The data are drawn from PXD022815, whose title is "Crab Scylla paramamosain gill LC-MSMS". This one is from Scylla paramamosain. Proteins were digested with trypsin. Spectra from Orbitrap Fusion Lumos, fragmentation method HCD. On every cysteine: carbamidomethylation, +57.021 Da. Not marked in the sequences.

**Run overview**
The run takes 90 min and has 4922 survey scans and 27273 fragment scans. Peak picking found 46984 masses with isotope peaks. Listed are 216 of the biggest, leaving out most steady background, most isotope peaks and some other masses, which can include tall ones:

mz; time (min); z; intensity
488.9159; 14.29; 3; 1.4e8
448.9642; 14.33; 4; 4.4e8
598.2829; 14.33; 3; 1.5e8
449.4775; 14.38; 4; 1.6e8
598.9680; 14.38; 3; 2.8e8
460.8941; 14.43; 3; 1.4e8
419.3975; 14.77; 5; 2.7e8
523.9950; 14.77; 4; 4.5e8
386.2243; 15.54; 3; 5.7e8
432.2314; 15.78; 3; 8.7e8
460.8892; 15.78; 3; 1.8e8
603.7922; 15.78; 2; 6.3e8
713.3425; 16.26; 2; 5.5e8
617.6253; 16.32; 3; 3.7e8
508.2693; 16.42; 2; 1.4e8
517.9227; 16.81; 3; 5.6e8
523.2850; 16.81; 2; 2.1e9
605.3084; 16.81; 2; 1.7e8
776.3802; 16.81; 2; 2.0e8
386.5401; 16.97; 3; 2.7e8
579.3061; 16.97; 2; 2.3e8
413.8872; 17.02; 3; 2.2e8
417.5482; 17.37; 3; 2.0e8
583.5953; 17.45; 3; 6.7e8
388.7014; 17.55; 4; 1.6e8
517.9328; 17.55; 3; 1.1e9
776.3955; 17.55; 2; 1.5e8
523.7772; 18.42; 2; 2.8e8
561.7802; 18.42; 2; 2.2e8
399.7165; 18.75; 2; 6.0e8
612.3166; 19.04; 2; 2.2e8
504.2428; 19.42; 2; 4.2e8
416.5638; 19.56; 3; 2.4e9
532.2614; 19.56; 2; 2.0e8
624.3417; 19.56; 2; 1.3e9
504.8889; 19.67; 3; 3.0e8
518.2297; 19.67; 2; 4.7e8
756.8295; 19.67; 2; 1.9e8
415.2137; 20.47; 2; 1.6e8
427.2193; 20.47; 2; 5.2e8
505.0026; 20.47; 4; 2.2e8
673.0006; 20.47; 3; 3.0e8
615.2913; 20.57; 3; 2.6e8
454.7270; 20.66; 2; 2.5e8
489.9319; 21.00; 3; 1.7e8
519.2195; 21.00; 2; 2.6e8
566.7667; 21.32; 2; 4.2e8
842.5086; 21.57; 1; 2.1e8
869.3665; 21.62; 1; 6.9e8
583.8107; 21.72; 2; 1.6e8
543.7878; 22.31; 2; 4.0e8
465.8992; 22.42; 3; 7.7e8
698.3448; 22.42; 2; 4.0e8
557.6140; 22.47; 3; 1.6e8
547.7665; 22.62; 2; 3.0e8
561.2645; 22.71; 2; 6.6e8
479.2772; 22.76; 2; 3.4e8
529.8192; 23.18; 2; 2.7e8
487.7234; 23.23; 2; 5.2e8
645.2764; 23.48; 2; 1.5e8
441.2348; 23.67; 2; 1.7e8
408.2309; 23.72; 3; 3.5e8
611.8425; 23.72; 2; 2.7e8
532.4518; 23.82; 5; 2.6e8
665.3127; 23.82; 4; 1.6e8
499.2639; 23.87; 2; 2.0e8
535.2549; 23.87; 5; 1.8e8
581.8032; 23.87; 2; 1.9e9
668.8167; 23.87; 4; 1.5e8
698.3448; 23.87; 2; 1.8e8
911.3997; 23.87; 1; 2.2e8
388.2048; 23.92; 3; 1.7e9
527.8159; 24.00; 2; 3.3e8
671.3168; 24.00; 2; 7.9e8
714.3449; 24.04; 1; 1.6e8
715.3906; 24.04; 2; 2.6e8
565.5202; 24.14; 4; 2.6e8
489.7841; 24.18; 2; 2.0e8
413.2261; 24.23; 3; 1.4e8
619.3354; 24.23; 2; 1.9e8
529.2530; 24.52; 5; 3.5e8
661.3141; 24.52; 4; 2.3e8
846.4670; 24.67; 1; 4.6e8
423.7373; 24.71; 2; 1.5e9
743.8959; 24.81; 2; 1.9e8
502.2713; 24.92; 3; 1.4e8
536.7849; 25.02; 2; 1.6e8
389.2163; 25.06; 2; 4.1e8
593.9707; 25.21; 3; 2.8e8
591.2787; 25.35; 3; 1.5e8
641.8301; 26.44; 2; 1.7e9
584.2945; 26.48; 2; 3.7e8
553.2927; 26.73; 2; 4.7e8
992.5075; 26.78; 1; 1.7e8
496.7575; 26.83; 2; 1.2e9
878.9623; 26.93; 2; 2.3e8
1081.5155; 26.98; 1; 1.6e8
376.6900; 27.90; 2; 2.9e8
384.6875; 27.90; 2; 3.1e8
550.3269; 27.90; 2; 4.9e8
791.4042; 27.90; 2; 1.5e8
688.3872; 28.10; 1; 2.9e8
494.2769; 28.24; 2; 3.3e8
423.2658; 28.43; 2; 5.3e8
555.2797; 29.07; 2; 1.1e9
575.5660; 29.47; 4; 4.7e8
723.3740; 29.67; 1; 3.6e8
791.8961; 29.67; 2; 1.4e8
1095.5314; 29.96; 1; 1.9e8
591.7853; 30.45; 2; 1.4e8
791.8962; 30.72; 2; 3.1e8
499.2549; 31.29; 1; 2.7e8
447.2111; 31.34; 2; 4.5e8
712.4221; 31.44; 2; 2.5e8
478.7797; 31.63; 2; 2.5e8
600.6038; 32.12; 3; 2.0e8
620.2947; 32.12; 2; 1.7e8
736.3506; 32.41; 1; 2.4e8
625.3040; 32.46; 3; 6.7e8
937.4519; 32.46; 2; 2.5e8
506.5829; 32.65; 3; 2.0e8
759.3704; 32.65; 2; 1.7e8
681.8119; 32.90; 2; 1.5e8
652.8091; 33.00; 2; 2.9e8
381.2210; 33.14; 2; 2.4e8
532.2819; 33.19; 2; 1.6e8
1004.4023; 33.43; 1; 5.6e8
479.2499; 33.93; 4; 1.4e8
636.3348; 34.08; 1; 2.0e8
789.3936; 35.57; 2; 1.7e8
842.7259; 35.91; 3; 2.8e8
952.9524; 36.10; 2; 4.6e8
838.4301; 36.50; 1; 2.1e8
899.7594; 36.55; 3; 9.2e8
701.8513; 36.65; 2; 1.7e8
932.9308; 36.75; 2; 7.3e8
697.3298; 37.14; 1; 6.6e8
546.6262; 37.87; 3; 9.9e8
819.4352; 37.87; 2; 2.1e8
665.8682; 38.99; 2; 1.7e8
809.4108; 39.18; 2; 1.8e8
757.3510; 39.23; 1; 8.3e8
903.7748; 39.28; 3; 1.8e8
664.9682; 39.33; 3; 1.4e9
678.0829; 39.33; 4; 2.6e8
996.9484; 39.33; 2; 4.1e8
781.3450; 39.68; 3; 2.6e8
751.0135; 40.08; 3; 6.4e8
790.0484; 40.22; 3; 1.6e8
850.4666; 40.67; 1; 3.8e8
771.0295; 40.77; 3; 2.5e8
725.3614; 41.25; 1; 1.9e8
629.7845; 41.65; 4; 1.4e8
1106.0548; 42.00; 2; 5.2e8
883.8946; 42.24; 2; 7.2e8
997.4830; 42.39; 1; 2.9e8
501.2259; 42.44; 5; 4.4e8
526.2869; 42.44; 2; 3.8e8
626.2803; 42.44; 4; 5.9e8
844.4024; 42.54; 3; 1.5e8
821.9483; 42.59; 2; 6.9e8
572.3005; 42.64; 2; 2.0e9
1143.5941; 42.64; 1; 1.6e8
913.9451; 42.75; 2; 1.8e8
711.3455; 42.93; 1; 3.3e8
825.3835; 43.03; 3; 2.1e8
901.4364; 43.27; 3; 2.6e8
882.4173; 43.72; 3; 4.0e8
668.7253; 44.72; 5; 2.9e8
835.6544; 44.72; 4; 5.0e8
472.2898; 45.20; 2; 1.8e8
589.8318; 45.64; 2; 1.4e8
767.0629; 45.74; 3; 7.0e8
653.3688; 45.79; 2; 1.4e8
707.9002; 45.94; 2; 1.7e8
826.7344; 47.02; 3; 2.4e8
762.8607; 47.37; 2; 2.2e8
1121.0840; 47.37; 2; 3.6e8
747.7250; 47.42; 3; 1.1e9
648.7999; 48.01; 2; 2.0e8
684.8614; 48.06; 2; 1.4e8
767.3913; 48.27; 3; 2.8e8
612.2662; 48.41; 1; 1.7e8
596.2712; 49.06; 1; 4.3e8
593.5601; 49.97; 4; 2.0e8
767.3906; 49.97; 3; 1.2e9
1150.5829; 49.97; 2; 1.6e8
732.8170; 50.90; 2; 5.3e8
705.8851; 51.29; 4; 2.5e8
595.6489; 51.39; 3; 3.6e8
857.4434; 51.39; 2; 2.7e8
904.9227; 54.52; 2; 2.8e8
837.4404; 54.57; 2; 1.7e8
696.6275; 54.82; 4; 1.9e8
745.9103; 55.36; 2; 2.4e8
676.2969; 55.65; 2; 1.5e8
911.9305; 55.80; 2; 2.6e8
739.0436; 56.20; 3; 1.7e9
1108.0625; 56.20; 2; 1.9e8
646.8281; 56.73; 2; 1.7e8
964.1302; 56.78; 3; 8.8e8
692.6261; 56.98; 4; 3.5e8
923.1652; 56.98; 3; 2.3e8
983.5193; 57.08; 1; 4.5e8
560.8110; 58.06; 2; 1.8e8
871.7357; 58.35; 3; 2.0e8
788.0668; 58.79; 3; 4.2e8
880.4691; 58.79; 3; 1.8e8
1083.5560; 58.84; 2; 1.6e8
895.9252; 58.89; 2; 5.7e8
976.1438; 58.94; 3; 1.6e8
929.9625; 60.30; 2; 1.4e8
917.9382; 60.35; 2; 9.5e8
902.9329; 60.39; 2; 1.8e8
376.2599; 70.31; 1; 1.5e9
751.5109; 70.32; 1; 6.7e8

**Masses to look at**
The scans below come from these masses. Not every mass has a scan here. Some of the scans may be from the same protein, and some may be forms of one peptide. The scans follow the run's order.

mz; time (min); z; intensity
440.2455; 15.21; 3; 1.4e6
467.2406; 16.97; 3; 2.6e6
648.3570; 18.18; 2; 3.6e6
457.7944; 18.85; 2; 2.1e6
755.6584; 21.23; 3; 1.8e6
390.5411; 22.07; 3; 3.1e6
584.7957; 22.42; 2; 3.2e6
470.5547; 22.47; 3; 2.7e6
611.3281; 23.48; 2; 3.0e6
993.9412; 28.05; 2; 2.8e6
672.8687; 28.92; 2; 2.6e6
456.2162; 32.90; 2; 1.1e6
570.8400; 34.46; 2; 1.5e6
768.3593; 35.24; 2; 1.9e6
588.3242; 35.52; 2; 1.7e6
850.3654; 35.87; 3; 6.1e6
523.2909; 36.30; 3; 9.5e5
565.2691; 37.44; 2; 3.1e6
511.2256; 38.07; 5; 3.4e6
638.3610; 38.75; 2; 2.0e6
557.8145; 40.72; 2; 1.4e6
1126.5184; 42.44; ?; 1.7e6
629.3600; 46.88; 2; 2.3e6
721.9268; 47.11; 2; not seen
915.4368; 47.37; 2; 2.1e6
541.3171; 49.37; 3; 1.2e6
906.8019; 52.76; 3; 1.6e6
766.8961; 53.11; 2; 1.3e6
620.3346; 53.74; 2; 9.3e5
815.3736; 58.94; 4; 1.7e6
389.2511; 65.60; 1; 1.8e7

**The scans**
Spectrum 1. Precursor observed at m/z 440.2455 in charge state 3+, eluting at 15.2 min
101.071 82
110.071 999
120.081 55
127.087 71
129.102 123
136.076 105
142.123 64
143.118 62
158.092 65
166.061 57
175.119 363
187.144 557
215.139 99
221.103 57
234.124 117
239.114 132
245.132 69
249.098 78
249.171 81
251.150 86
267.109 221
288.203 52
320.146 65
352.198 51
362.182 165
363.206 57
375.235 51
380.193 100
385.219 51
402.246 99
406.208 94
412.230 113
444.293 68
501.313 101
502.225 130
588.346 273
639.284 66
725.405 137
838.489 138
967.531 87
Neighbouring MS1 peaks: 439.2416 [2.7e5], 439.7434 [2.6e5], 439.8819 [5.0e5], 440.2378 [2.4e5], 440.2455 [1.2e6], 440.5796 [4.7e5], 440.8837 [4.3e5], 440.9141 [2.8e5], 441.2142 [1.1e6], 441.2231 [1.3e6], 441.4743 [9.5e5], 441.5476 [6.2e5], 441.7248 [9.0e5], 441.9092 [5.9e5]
Match: TIHELHSVNLR
How sure: 99%
From: Alcohol acetyltransferase (O3P69_013112, A0AAW0U1R3)
Explained peaks: 110.071 = imm. H, 158.092 = y1-NH3, 175.119 = y1, 187.144 = a2, 215.139 = b2, 239.114 = int(HE-CO), 249.098 = int(HE-H2O), 251.150 = int(IH), 267.109 = int(HE), 288.203 = y2, 352.198 = b3, 362.182 = int(IHE-H2O), 363.206 = y6++, 380.193 = int(IHE), 385.219 = y3-NH3, 402.246 = y3, 501.313 = y4, 588.346 = y5, 725.405 = y6, 838.489 = y7, 967.531 = y8

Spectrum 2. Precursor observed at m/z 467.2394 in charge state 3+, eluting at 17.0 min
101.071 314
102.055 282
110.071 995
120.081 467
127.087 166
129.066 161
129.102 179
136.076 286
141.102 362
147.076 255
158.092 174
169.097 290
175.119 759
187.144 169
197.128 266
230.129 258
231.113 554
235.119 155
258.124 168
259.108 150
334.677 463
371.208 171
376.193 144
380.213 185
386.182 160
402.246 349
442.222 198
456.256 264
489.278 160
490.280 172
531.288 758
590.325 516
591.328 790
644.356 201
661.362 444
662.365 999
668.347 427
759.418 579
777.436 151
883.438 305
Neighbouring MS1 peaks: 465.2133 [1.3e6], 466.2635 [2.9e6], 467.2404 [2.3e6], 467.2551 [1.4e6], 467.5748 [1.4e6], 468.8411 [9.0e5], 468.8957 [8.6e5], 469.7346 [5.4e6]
Match: QFQLGSAHEVQR
How sure: 90%
From: Spectrin alpha chain (O3P69_001268, A0AAW0UPI8)
Explained peaks: 101.071 = a1, 102.055 = imm. E, 110.071 = imm. H, 120.081 = imm. F, 158.092 = y1-NH3, 175.119 = y1, 258.124 = b2-H2O, 259.108 = b2-NH3, 334.677 = y5++, 376.193 = a3, 386.182 = b3-H2O, 402.246 = y3, 442.222 = y8++, 531.288 = y4, 668.347 = y5, 883.438 = y8

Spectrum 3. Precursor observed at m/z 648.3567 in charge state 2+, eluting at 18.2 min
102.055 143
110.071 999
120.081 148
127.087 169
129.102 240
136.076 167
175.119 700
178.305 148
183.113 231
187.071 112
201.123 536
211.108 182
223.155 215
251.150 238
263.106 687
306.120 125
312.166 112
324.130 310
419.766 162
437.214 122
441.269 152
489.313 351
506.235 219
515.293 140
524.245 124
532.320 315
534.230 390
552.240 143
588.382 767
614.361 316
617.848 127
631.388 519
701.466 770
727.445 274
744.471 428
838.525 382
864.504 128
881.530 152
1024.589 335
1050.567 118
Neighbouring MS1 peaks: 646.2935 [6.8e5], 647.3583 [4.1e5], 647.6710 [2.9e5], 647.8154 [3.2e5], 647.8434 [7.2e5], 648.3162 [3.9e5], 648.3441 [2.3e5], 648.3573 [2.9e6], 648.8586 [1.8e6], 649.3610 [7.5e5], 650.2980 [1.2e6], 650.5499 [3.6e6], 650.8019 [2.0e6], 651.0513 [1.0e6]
Match: HEKELEQVKR
How sure: 60%
Next best: ATRPGGAARPWR (15%); something else (25%)
More than one sequence is compatible with the scan.
From: Protein kinase domain-containing protein (O3P69_007513, A0AAW0V7G5), if the peptide is right
Explained peaks (first sequence): 102.055 = imm. E, 110.071 = imm. H, 175.119 = y1, 506.235 = b4-H2O, 524.245 = b4

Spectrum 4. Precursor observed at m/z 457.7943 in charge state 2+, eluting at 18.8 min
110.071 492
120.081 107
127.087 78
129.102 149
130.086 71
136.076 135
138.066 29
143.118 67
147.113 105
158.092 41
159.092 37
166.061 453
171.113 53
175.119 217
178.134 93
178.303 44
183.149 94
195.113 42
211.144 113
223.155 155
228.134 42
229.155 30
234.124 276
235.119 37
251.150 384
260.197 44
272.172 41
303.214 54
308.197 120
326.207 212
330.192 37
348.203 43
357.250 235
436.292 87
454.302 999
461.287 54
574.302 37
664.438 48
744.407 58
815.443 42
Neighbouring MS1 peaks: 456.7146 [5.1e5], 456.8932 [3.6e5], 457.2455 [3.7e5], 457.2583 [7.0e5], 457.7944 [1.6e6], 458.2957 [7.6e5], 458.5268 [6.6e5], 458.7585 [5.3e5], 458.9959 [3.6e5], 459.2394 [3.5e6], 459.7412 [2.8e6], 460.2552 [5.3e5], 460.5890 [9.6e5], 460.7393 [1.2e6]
Match: HLPPILPK
How sure: 55%
Next best: HLPIPLPK (35%)
The order of two neighbouring residues is in doubt.
From: Cuticle protein (O3P69_018225, A0AAW0TLJ5), if the peptide is right
Explained peaks (first sequence): 110.071 = imm. H, 129.102 = y1-H2O, 130.086 = y1-NH3, 147.113 = y1, 223.155 = a2, 251.150 = b2, 308.197 = int(LPP), 330.192 = b3-H2O, 348.203 = b3, 357.250 = y3, 664.438 = y6

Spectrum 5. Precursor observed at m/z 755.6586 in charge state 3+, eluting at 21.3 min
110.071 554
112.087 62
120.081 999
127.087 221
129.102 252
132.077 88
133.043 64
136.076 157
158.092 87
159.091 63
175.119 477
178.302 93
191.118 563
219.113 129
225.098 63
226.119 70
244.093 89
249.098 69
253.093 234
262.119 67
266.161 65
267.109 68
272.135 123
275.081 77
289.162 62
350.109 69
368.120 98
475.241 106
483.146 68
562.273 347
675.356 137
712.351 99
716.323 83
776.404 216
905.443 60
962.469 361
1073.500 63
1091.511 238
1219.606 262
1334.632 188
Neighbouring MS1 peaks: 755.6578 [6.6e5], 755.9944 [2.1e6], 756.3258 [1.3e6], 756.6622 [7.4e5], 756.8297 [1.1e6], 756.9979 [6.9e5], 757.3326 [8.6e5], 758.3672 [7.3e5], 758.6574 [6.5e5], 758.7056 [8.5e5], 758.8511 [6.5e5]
Match: AFNCADDHDKEGETISWNR
How sure: 99%
From: Uncharacterized protein (O3P69_006805, A0AAW0U1C5)
Explained peaks: 110.071 = imm. H, 112.087 = imm. R-NH3, 120.081 = imm. F, 133.043 = imm. C(cam), 158.092 = y1-NH3, 159.091 = imm. W, 175.119 = y1, 191.118 = a2, 219.113 = b2, 225.098 = int(DH-CO), 253.093 = int(DH), 262.119 = int(FN), 272.135 = y2-NH3, 275.081 = int(NC), 289.162 = y2, 368.120 = int(DDH), 475.241 = y3, 483.146 = int(DDHD), 562.273 = y4, 675.356 = y5, 776.404 = y6, 905.443 = y7, 962.469 = y8, 1073.500 = y9-H2O, 1091.511 = y9, 1219.606 = y10, 1334.632 = y11

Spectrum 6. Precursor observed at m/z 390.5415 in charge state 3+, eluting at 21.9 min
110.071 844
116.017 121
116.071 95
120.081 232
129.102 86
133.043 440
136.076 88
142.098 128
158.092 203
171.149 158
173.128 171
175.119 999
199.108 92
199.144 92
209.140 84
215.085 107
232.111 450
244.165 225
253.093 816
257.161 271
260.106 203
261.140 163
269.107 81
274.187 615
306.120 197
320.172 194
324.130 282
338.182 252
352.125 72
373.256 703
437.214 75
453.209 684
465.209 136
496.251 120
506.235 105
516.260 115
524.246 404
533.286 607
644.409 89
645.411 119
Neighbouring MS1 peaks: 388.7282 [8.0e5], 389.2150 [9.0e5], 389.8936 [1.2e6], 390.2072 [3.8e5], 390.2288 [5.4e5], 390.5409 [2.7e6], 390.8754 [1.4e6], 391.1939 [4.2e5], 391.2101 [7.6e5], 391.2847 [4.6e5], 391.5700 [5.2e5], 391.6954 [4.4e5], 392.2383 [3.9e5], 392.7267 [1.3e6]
Match: SIHDALCVVR
How sure: 99%
From: T-complex protein 1 subunit epsilon (O3P69_003919, A0AAW0UE09)
Explained peaks: 110.071 = imm. H, 133.043 = imm. C(cam), 158.092 = y1-NH3, 171.149 = int(VV-CO), 173.128 = a2, 175.119 = y1, 199.144 = int(VV), 232.111 = int(CV-CO), 253.093 = int(HD), 257.161 = y2-NH3, 260.106 = int(CV), 274.187 = y2, 320.172 = b3-H2O, 324.130 = int(HDA), 338.182 = b3, 373.256 = y3, 437.214 = int(IHDA), 453.209 = b4, 496.251 = a5, 506.235 = b5-H2O, 516.260 = y4-NH3, 524.246 = b5, 533.286 = y4

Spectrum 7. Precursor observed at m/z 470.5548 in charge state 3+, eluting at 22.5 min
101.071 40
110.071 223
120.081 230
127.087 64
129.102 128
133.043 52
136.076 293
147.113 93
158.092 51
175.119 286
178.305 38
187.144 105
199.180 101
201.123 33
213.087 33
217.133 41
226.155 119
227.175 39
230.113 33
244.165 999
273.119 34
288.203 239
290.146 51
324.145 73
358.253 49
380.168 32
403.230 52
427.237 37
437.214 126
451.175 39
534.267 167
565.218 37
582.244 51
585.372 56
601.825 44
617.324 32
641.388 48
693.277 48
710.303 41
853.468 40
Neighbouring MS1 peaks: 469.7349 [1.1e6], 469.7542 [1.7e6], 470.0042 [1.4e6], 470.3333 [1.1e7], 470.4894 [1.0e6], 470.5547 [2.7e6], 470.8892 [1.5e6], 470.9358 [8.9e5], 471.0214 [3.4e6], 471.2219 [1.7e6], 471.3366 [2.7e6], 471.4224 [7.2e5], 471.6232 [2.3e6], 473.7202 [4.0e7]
Match: unassigned

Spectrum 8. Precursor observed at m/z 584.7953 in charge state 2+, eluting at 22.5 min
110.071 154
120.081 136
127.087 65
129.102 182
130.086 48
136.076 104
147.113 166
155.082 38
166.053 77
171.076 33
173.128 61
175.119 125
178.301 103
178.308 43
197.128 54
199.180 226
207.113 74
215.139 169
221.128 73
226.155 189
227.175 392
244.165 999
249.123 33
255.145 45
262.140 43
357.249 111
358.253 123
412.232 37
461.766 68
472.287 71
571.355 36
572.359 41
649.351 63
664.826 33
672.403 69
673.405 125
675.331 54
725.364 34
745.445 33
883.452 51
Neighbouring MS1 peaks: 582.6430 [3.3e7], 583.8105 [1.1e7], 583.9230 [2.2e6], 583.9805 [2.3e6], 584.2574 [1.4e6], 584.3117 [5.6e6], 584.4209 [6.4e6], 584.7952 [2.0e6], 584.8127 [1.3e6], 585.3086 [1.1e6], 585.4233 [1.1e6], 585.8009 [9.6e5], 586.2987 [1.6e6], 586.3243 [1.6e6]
Match: no confident match

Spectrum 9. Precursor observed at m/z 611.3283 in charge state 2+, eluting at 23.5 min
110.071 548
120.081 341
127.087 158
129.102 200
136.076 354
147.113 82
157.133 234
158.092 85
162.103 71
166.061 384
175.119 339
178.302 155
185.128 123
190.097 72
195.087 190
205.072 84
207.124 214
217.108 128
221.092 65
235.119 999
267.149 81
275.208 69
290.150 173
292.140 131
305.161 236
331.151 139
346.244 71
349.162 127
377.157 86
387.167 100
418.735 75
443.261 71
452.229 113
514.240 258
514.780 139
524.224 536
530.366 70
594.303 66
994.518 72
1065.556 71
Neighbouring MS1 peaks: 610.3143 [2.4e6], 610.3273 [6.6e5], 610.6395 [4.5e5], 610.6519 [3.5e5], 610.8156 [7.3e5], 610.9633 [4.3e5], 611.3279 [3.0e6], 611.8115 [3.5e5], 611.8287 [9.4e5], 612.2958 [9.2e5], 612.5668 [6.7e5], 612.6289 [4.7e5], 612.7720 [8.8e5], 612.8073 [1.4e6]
Match: no peptide assigned

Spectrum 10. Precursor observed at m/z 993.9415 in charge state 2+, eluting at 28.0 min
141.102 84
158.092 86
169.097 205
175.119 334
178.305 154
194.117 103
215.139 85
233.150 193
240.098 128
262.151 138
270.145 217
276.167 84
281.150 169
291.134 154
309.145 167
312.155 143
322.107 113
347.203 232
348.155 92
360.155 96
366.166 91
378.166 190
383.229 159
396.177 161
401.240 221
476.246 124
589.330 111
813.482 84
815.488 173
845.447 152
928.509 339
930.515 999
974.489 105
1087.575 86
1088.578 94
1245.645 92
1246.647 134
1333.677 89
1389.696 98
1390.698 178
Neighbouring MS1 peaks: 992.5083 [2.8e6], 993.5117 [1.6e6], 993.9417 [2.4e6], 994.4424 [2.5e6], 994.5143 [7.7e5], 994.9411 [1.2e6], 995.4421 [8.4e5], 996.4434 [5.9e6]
Match: SSM[+15.9949]M[+15.9949]EGSGTLEQQLEATR
How sure: 99%
From: Spectrin alpha chain (O3P69_001268, A0AAW0UPI8)
Explained peaks: 158.092 = y1-NH3, 175.119 = y1, 276.167 = y2, 322.107 = b3, 347.203 = y3, 476.246 = y4, 589.330 = y5, 845.447 = y7, 974.489 = y8, 1087.575 = y9, 1088.578 = y9 isotope, 1245.645 = y11, 1246.647 = y11 isotope, 1389.696 = y13

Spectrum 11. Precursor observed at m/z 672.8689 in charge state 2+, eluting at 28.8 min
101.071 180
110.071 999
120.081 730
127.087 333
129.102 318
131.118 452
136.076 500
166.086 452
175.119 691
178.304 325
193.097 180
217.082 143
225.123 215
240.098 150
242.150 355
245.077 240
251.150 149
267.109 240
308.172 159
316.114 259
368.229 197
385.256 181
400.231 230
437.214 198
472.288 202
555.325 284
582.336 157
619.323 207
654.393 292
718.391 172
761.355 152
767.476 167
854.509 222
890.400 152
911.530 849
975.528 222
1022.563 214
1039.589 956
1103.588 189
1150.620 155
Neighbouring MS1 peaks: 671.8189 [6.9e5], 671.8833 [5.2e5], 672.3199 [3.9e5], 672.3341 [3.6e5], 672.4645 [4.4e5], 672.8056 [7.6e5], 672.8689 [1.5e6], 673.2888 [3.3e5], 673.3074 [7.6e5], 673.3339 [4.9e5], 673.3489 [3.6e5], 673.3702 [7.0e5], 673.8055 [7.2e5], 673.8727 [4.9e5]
Match: LQQGSLVM[+15.9949]SPLR
How sure: 99%
From: UTP--glucose-1-phosphate uridylyltransferase (O3P69_007619, A0AAW0UWT4)
Explained peaks: 101.071 = imm. Q, 175.119 = y1, 225.123 = b2-NH3, 242.150 = b2, 368.229 = y3-NH3, 385.256 = y3, 472.288 = y4, 555.325 = y5-CH4SO, 619.323 = y5, 654.393 = y6-CH4SO, 718.391 = y6, 767.476 = y7-CH4SO, 854.509 = y8-CH4SO, 911.530 = y9-CH4SO, 975.528 = y9, 1039.589 = y10-CH4SO, 1103.588 = y10

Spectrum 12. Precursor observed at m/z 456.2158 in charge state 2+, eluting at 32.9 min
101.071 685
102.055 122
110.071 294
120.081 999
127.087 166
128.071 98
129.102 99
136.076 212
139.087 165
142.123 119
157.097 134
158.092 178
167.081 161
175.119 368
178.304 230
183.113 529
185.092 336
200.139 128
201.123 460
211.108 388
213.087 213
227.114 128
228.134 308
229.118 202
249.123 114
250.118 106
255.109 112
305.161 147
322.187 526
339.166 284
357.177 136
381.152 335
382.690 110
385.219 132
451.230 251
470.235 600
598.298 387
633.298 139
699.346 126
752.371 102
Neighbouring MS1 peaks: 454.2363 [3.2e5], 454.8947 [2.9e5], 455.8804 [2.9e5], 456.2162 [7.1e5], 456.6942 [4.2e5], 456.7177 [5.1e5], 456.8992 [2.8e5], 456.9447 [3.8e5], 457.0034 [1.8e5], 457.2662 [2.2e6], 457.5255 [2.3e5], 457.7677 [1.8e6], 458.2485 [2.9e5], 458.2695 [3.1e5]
Match: no reliable match

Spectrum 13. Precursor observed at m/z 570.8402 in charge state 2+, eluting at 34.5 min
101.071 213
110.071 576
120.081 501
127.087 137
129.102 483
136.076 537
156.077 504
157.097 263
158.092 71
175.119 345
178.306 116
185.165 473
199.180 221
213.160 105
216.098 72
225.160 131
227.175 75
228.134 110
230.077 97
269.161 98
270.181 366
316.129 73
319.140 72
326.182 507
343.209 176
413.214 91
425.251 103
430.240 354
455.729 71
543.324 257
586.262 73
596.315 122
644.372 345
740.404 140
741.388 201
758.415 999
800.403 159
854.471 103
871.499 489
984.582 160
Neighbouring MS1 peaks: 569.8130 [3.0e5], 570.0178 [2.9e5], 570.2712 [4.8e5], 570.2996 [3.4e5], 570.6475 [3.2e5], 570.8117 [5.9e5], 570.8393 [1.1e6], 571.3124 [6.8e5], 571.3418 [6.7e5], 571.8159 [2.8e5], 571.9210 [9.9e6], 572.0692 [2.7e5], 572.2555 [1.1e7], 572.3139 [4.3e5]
Match: GVLLNTLSPAR
How sure: 99%
From: Saccharopine dehydrogenase (NAD(+), L-glutamate-forming) (O3P69_019927, A0AAW0SM31)
Explained peaks: 129.102 = a2, 157.097 = b2, 158.092 = y1-NH3, 175.119 = y1, 185.165 = int(VL-CO), 199.180 = int(LL-CO), 213.160 = int(VL), 216.098 = int(NT), 227.175 = int(LL), 228.134 = int(LN), 270.181 = b3, 326.182 = y3-NH3, 343.209 = y3, 413.214 = y4-NH3, 430.240 = y4, 543.324 = y5, 644.372 = y6, 740.404 = y7-H2O, 741.388 = y7-NH3, 758.415 = y7, 854.471 = y8-NH3, 871.499 = y8, 984.582 = y9

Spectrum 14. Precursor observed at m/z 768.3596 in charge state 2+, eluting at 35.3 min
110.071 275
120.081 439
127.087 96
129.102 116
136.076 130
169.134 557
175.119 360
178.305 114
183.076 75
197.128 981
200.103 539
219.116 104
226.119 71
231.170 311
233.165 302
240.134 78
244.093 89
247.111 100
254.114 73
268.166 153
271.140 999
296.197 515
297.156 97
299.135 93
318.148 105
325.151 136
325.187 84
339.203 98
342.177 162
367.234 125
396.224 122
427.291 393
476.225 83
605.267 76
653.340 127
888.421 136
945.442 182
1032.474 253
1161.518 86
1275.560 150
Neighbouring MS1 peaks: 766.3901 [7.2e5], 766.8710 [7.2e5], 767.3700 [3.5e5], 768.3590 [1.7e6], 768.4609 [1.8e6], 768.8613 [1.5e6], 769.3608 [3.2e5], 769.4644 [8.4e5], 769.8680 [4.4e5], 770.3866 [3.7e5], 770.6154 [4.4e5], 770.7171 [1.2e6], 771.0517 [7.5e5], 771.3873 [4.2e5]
Match: FINESGPSVEWDR
How sure: 99%
From: UTP--glucose-1-phosphate uridylyltransferase (O3P69_007619, A0AAW0UWT4)
Explained peaks: 120.081 = imm. F, 175.119 = y1, 233.165 = a2, 476.225 = y3, 605.267 = y4, 888.421 = y7, 945.442 = y8, 1032.474 = y9, 1161.518 = y10, 1275.560 = y11

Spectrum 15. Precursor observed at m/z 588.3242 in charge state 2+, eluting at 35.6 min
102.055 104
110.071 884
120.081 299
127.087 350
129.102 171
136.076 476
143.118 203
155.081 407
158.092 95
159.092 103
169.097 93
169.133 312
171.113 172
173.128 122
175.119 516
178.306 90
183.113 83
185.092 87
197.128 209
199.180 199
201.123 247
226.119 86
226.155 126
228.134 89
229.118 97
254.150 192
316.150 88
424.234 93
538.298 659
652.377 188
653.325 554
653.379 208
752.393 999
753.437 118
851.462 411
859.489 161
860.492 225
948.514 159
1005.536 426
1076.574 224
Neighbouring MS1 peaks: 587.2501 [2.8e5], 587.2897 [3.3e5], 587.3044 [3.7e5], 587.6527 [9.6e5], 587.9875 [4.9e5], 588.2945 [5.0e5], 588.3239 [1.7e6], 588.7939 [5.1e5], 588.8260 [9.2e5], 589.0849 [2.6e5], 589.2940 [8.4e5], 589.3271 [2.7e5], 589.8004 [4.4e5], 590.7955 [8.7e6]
Match: VAGPVVDYLSR
How sure: 99%
From: Saccharopine dehydrogenase (NAD(+), L-glutamate-forming) (O3P69_019927, A0AAW0SM31)
Explained peaks: 127.087 = int(GP-CO), 136.076 = imm. Y, 143.118 = a2, 155.081 = int(GP), 158.092 = y1-NH3, 169.133 = int(PV-CO), 171.113 = b2, 173.128 = int(LS-CO), 175.119 = y1, 183.113 = int(LS-H2O), 197.128 = int(PV), 201.123 = int(LS), 226.119 = int(AGP), 228.134 = b3, 254.150 = int(GPV), 538.298 = y4, 653.325 = y5, 752.393 = y6, 851.462 = y7, 948.514 = y8, 1005.536 = y9, 1076.574 = y10

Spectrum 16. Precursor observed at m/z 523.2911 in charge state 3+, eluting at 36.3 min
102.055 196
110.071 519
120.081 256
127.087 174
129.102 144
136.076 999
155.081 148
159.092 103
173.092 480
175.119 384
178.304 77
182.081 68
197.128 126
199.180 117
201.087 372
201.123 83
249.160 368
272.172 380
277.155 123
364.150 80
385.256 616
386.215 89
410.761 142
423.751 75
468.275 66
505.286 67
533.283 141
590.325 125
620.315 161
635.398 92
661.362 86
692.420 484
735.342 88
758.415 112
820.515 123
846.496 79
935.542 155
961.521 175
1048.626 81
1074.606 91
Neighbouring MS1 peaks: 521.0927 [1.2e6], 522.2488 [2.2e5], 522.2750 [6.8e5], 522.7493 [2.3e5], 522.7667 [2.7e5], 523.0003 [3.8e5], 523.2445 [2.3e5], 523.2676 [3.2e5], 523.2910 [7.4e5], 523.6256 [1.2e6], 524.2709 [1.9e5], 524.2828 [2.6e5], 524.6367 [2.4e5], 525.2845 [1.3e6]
Match: no peptide assigned

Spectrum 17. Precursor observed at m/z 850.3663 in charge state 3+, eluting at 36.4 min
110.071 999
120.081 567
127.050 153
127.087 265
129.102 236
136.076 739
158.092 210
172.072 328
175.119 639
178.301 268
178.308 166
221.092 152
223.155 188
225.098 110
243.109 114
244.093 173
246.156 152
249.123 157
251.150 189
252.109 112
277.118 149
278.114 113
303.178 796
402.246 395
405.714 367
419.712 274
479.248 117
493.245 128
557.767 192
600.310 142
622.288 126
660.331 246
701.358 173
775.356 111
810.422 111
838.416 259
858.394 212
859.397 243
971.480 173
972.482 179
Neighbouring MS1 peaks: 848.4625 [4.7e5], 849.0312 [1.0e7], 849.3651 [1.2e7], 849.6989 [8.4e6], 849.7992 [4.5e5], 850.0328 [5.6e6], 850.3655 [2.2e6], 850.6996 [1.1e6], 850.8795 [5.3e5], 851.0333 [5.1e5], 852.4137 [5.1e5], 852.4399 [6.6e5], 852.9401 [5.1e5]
Match: unknown

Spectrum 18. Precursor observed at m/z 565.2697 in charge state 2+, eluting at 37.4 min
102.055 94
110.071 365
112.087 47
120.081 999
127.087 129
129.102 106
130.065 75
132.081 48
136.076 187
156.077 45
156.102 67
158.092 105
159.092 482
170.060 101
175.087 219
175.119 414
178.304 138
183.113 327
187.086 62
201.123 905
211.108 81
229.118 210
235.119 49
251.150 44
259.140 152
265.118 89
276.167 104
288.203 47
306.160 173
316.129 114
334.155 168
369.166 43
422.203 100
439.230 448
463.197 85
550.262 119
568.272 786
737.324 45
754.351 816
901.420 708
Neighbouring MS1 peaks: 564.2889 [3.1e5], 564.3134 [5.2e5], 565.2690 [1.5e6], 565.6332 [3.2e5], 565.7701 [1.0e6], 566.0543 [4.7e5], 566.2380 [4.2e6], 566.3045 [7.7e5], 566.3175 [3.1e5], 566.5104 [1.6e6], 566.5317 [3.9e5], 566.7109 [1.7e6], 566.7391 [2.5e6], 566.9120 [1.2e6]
Match: EVFWEYTR
How sure: 99%
From: Alcohol acetyltransferase (O3P69_013112, A0AAW0U1R3)
Explained peaks: 102.055 = a1, 112.087 = imm. R-NH3, 120.081 = imm. F, 136.076 = imm. Y, 158.092 = y1-NH3, 159.092 = imm. W, 175.119 = y1, 201.123 = a2, 211.108 = b2-H2O, 229.118 = b2, 259.140 = y2-NH3, 265.118 = int(YT), 276.167 = y2, 306.160 = int(FW-CO), 316.129 = int(WE), 334.155 = int(FW), 369.166 = y5-NH3++, 422.203 = y3-NH3, 439.230 = y3, 463.197 = int(FWE), 550.262 = y4-H2O, 568.272 = y4, 737.324 = y5-NH3, 754.351 = y5, 901.420 = y6

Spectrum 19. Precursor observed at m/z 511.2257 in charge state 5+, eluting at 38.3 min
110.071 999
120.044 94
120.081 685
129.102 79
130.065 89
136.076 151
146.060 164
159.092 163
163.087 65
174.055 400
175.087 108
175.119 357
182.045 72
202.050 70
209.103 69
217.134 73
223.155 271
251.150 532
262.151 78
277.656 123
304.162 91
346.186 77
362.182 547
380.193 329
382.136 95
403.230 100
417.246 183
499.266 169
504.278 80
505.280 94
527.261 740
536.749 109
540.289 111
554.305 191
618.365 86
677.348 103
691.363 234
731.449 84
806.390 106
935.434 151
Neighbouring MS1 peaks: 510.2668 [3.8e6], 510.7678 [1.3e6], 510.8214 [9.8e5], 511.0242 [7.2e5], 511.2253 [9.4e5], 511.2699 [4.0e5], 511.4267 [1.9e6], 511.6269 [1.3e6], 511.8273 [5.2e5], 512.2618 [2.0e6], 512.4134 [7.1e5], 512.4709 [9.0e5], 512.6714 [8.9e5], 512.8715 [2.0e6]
Match: unidentified

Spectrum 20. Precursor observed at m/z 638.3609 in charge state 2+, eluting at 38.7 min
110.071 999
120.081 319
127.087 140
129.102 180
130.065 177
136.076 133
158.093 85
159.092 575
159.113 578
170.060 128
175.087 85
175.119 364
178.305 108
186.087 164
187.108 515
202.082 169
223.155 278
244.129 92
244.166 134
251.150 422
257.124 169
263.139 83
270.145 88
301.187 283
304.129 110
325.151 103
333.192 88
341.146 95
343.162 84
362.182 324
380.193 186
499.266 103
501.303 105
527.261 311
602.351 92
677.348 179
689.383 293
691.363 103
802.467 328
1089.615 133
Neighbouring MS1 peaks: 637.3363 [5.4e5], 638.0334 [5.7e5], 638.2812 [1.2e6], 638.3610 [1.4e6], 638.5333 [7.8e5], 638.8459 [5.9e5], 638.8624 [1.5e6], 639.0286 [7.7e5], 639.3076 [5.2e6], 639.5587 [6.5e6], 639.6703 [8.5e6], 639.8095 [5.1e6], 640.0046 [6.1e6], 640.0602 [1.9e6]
Match: SVSSILSTSLGPK
How sure: 99%
From: T-complex protein 1 subunit epsilon (O3P69_003919, A0AAW0UE09)
Explained peaks: 129.102 = y1-H2O, 159.113 = a2, 187.108 = b2, 244.166 = y2, 301.187 = y3, 343.162 = b4-H2O, 501.303 = y5, 602.351 = y6, 689.383 = y7, 802.467 = y8, 1089.615 = y11

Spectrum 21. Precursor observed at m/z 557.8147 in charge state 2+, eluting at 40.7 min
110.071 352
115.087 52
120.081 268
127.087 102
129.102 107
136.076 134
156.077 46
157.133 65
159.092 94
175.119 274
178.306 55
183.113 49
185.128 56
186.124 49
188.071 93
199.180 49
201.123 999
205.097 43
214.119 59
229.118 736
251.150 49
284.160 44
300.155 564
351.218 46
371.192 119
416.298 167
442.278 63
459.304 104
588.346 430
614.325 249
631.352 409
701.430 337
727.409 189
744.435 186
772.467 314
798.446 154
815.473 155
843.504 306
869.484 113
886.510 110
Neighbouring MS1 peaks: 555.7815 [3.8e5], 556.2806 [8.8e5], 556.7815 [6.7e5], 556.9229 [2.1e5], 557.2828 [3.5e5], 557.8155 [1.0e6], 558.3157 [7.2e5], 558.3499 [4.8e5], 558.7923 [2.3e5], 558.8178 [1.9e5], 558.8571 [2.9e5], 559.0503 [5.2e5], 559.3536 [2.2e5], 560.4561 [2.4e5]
Match: DLAALGDK[+43.0058]IR
How sure: 90%
From: Spectrin alpha chain (O3P69_001268, A0AAW0UPI8)
Explained peaks: 157.133 = int(LA-CO), 175.119 = y1, 185.128 = int(LA), 201.123 = a2, 229.118 = b2, 300.155 = b3, 371.192 = b4, 442.278 = y3-NH3, 459.304 = y3, 614.325 = y5-NH3, 631.352 = y5, 727.409 = y6-NH3, 744.435 = y6, 798.446 = y7-NH3, 815.473 = y7, 869.484 = y8-NH3, 886.510 = y8

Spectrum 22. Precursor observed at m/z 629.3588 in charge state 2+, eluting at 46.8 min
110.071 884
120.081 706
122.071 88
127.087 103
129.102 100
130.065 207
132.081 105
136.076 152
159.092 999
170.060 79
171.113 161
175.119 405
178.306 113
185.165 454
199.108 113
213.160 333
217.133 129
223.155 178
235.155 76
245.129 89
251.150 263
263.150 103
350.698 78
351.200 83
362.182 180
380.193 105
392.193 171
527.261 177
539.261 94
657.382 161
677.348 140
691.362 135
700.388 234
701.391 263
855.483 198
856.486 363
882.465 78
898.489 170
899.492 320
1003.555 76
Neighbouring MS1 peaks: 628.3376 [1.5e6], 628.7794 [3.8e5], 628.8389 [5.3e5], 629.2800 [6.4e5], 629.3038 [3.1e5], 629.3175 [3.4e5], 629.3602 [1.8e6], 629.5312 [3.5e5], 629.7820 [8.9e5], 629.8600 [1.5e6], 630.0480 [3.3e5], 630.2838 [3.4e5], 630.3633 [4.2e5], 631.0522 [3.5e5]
Match: VLFPTPAK[+43.0058]WR
How sure: 40%
Next best: something else (60%)
From: Alcohol acetyltransferase (O3P69_013112, A0AAW0U1R3), if the peptide is right
Explained peaks: 120.081 = imm. F, 159.092 = imm. W, 175.119 = y1, 185.165 = a2, 213.160 = b2, 350.698 = y5++, 700.388 = y5, 898.489 = y7

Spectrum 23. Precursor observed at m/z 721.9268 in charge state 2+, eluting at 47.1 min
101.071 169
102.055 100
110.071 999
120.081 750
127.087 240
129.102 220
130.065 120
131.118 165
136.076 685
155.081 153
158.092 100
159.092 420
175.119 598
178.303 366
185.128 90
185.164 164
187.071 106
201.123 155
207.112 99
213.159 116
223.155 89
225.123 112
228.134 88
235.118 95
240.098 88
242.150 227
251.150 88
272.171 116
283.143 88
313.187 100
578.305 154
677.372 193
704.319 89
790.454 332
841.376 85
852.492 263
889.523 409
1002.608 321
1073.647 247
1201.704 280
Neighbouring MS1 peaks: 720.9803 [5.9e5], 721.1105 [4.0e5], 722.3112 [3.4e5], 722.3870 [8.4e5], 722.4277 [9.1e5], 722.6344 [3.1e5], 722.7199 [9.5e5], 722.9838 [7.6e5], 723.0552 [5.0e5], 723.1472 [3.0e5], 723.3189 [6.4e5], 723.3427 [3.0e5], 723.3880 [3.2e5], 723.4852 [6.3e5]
Match: LQQALVLVQFQR
How sure: 99%
From: Spectrin alpha chain (O3P69_001268, A0AAW0UPI8)
Explained peaks: 101.071 = imm. Q, 120.081 = imm. F, 158.092 = y1-NH3, 175.119 = y1, 185.128 = int(AL), 185.164 = int(LV-CO), 213.159 = int(LV), 225.123 = b2-NH3, 228.134 = int(VQ), 242.150 = b2, 313.187 = int(QAL), 578.305 = y4, 677.372 = y5, 790.454 = y6, 889.523 = y7, 1002.608 = y8, 1073.647 = y9, 1201.704 = y10

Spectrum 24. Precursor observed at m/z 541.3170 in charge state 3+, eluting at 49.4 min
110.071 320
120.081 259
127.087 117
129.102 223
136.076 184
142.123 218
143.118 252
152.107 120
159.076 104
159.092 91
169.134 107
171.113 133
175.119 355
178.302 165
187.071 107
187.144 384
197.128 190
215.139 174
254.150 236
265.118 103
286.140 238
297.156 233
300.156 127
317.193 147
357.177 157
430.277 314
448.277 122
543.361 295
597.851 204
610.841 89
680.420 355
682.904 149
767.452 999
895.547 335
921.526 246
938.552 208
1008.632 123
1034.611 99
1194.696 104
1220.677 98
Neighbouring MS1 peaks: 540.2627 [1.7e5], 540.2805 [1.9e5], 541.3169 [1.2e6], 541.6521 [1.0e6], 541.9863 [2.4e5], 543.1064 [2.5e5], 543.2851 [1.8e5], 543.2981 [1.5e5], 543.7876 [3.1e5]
Match: unidentified

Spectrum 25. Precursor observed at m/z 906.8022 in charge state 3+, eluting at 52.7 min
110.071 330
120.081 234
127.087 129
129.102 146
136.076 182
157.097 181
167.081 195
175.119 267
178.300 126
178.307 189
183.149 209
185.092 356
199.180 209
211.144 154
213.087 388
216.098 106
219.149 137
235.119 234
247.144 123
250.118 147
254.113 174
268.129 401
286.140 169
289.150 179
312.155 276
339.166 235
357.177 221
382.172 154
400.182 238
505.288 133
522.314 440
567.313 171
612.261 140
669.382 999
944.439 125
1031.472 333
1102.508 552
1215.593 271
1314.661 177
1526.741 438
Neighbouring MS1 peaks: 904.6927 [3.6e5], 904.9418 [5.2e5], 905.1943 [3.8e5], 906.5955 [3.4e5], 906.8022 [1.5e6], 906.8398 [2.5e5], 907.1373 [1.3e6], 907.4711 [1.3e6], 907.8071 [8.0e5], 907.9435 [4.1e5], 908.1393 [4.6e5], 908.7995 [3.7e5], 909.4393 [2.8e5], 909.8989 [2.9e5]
Match: LLPSTAPLPSSQPDVIASCDFPHIR
How sure: 90%
From: Alcohol acetyltransferase (O3P69_013112, A0AAW0U1R3)
Explained peaks: 110.071 = imm. H, 120.081 = imm. F, 157.097 = int(PS-CO), 167.081 = int(PS-H2O), 175.119 = y1, 183.149 = int(LP-CO), 185.092 = int(PS), 199.180 = a2, 211.144 = int(LP), 213.087 = int(PD), 216.098 = int(SQ), 235.119 = int(PH), 268.129 = int(PST-H2O), 286.140 = int(PST), 312.155 = int(PDV), 357.177 = int(PSTA), 400.182 = int(PSSQ), 505.288 = y4-NH3, 522.314 = y4, 567.313 = int(PSTAPL), 612.261 = int(PSSQPD), 669.382 = y5, 944.439 = y7, 1031.472 = y8, 1102.508 = y9, 1215.593 = y10, 1314.661 = y11, 1526.741 = y13

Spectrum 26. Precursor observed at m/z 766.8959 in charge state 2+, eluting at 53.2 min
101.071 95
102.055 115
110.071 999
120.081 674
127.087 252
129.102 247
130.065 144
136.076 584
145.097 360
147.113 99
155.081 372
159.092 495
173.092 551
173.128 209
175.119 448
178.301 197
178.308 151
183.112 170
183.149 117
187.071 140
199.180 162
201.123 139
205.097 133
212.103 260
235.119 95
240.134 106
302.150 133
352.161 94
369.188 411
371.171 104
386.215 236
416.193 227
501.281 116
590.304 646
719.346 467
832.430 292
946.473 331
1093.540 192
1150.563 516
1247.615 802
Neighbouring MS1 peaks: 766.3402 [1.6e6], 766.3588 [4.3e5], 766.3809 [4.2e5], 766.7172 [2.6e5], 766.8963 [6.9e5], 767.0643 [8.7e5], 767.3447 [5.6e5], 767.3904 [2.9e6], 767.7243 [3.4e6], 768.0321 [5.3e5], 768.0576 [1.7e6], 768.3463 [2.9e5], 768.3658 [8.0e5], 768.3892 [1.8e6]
Match: TALPGFNLEGFPNR
How sure: 99%
From: Saccharopine dehydrogenase (NAD(+), L-glutamate-forming) (O3P69_019927, A0AAW0SM31)
Explained peaks: 102.055 = imm. E, 120.081 = imm. F, 145.097 = a2, 155.081 = b2-H2O, 173.092 = b2, 175.119 = y1, 187.071 = int(EG), 205.097 = int(GF), 212.103 = int(PN), 302.150 = int(PGF), 369.188 = y3-NH3, 386.215 = y3, 416.193 = int(PGFN), 590.304 = y5, 719.346 = y6, 832.430 = y7, 946.473 = y8, 1093.540 = y9, 1150.563 = y10, 1247.615 = y11

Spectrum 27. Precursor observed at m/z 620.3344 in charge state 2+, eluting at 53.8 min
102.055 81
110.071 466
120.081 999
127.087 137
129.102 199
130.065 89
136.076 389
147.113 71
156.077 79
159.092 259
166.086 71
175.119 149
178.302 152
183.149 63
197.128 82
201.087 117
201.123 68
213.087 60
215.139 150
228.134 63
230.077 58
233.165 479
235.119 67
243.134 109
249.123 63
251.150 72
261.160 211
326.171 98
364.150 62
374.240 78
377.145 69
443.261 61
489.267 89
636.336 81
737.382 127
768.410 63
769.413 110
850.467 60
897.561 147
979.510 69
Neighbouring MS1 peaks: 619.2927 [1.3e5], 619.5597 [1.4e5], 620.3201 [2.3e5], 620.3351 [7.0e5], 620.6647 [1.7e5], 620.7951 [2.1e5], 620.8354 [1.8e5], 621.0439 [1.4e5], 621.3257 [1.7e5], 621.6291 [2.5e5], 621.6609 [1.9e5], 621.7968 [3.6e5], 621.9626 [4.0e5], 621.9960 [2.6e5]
Match: FLEITFDNLK
How sure: 99%
From: Alcohol acetyltransferase (O3P69_013112, A0AAW0U1R3)
Explained peaks: 102.055 = imm. E, 120.081 = imm. F, 129.102 = y1-H2O, 147.113 = y1, 233.165 = a2, 261.160 = b2, 364.150 = int(TFD), 374.240 = y3, 377.145 = int(FDN), 489.267 = y4, 636.336 = y5, 737.382 = y6, 850.467 = y7, 979.510 = y8

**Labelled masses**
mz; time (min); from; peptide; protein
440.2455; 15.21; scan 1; TIHELHSVNLR; Alcohol acetyltransferase (A0AAW0U1R3)
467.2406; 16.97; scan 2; QFQLGSAHEVQR; Spectrin alpha chain (A0AAW0UPI8)
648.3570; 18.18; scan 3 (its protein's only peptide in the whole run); HEKELEQVKR (uncertain); Protein kinase domain-containing protein (A0AAW0V7G5), if the peptide is right (rests on one peptide)
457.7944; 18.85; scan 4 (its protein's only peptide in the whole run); HLPPILPK (uncertain); Cuticle protein (A0AAW0TLJ5), if the peptide is right (rests on one peptide)
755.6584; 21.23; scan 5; AFNCADDHDKEGETISWNR; Uncharacterized protein (A0AAW0U1C5)
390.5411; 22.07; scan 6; SIHDALCVVR; T-complex protein 1 subunit epsilon (A0AAW0UE09)
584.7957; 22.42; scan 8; unlabelled; -
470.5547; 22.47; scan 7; unlabelled; -
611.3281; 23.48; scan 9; unlabelled; -
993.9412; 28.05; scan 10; SSM[+15.9949]M[+15.9949]EGSGTLEQQLEATR; Spectrin alpha chain (A0AAW0UPI8)
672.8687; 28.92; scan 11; LQQGSLVM[+15.9949]SPLR; UTP--glucose-1-phosphate uridylyltransferase (A0AAW0UWT4)
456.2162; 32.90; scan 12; unlabelled; -
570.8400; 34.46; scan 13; GVLLNTLSPAR; Saccharopine dehydrogenase (NAD(+), L-glutamate-forming) (A0AAW0SM31)
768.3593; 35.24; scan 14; FINESGPSVEWDR; UTP--glucose-1-phosphate uridylyltransferase (A0AAW0UWT4)
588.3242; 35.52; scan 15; VAGPVVDYLSR; Saccharopine dehydrogenase (NAD(+), L-glutamate-forming) (A0AAW0SM31)
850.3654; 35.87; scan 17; unlabelled; -
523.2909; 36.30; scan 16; unlabelled; -
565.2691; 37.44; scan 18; EVFWEYTR; Alcohol acetyltransferase (A0AAW0U1R3)
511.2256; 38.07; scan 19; unlabelled; -
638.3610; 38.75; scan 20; SVSSILSTSLGPK; T-complex protein 1 subunit epsilon (A0AAW0UE09)
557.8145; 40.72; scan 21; DLAALGDK[+43.0058]IR; Spectrin alpha chain (A0AAW0UPI8)
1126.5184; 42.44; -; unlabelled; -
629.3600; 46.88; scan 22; VLFPTPAK[+43.0058]WR (only a guess); Alcohol acetyltransferase (A0AAW0U1R3), if the peptide is right
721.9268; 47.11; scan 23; LQQALVLVQFQR; Spectrin alpha chain (A0AAW0UPI8)
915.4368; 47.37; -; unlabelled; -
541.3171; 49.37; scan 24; unlabelled; -
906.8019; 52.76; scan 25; LLPSTAPLPSSQPDVIASCDFPHIR; Alcohol acetyltransferase (A0AAW0U1R3)
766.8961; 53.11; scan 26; TALPGFNLEGFPNR; Saccharopine dehydrogenase (NAD(+), L-glutamate-forming) (A0AAW0SM31)
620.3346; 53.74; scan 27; FLEITFDNLK; Alcohol acetyltransferase (A0AAW0U1R3)
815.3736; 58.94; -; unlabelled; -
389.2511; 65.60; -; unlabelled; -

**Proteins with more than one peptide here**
- Scans 1, 18, 25 and 27: 4 peptides of Alcohol acetyltransferase (O3P69_013112, A0AAW0U1R3). These scans cover residues 117-141, 294-304, 334-341 and 448-457 of its 462 residues. Scan 22 may belong here too.
- Scans 2, 10, 21 and 23: 4 peptides of Spectrin alpha chain (O3P69_001268, A0AAW0UPI8). These scans cover residues 149-160, 1174-1185, 1229-1238 and 2188-2205 of its 2429 residues.
- Scans 6 and 20: 2 peptides of T-complex protein 1 subunit epsilon (O3P69_003919, A0AAW0UE09). These scans cover residues 43-55 and 401-410 of its 542 residues.
- Scans 11 and 14: 2 peptides of UTP--glucose-1-phosphate uridylyltransferase (O3P69_007619, A0AAW0UWT4). These scans cover residues 358-370 and 685-696 of its 783 residues.
- Scans 13, 15 and 26: 3 peptides of Saccharopine dehydrogenase (NAD(+), L-glutamate-forming) (O3P69_019927, A0AAW0SM31). These scans cover residues 624-634, 790-800 and 824-837 of its 1058 residues.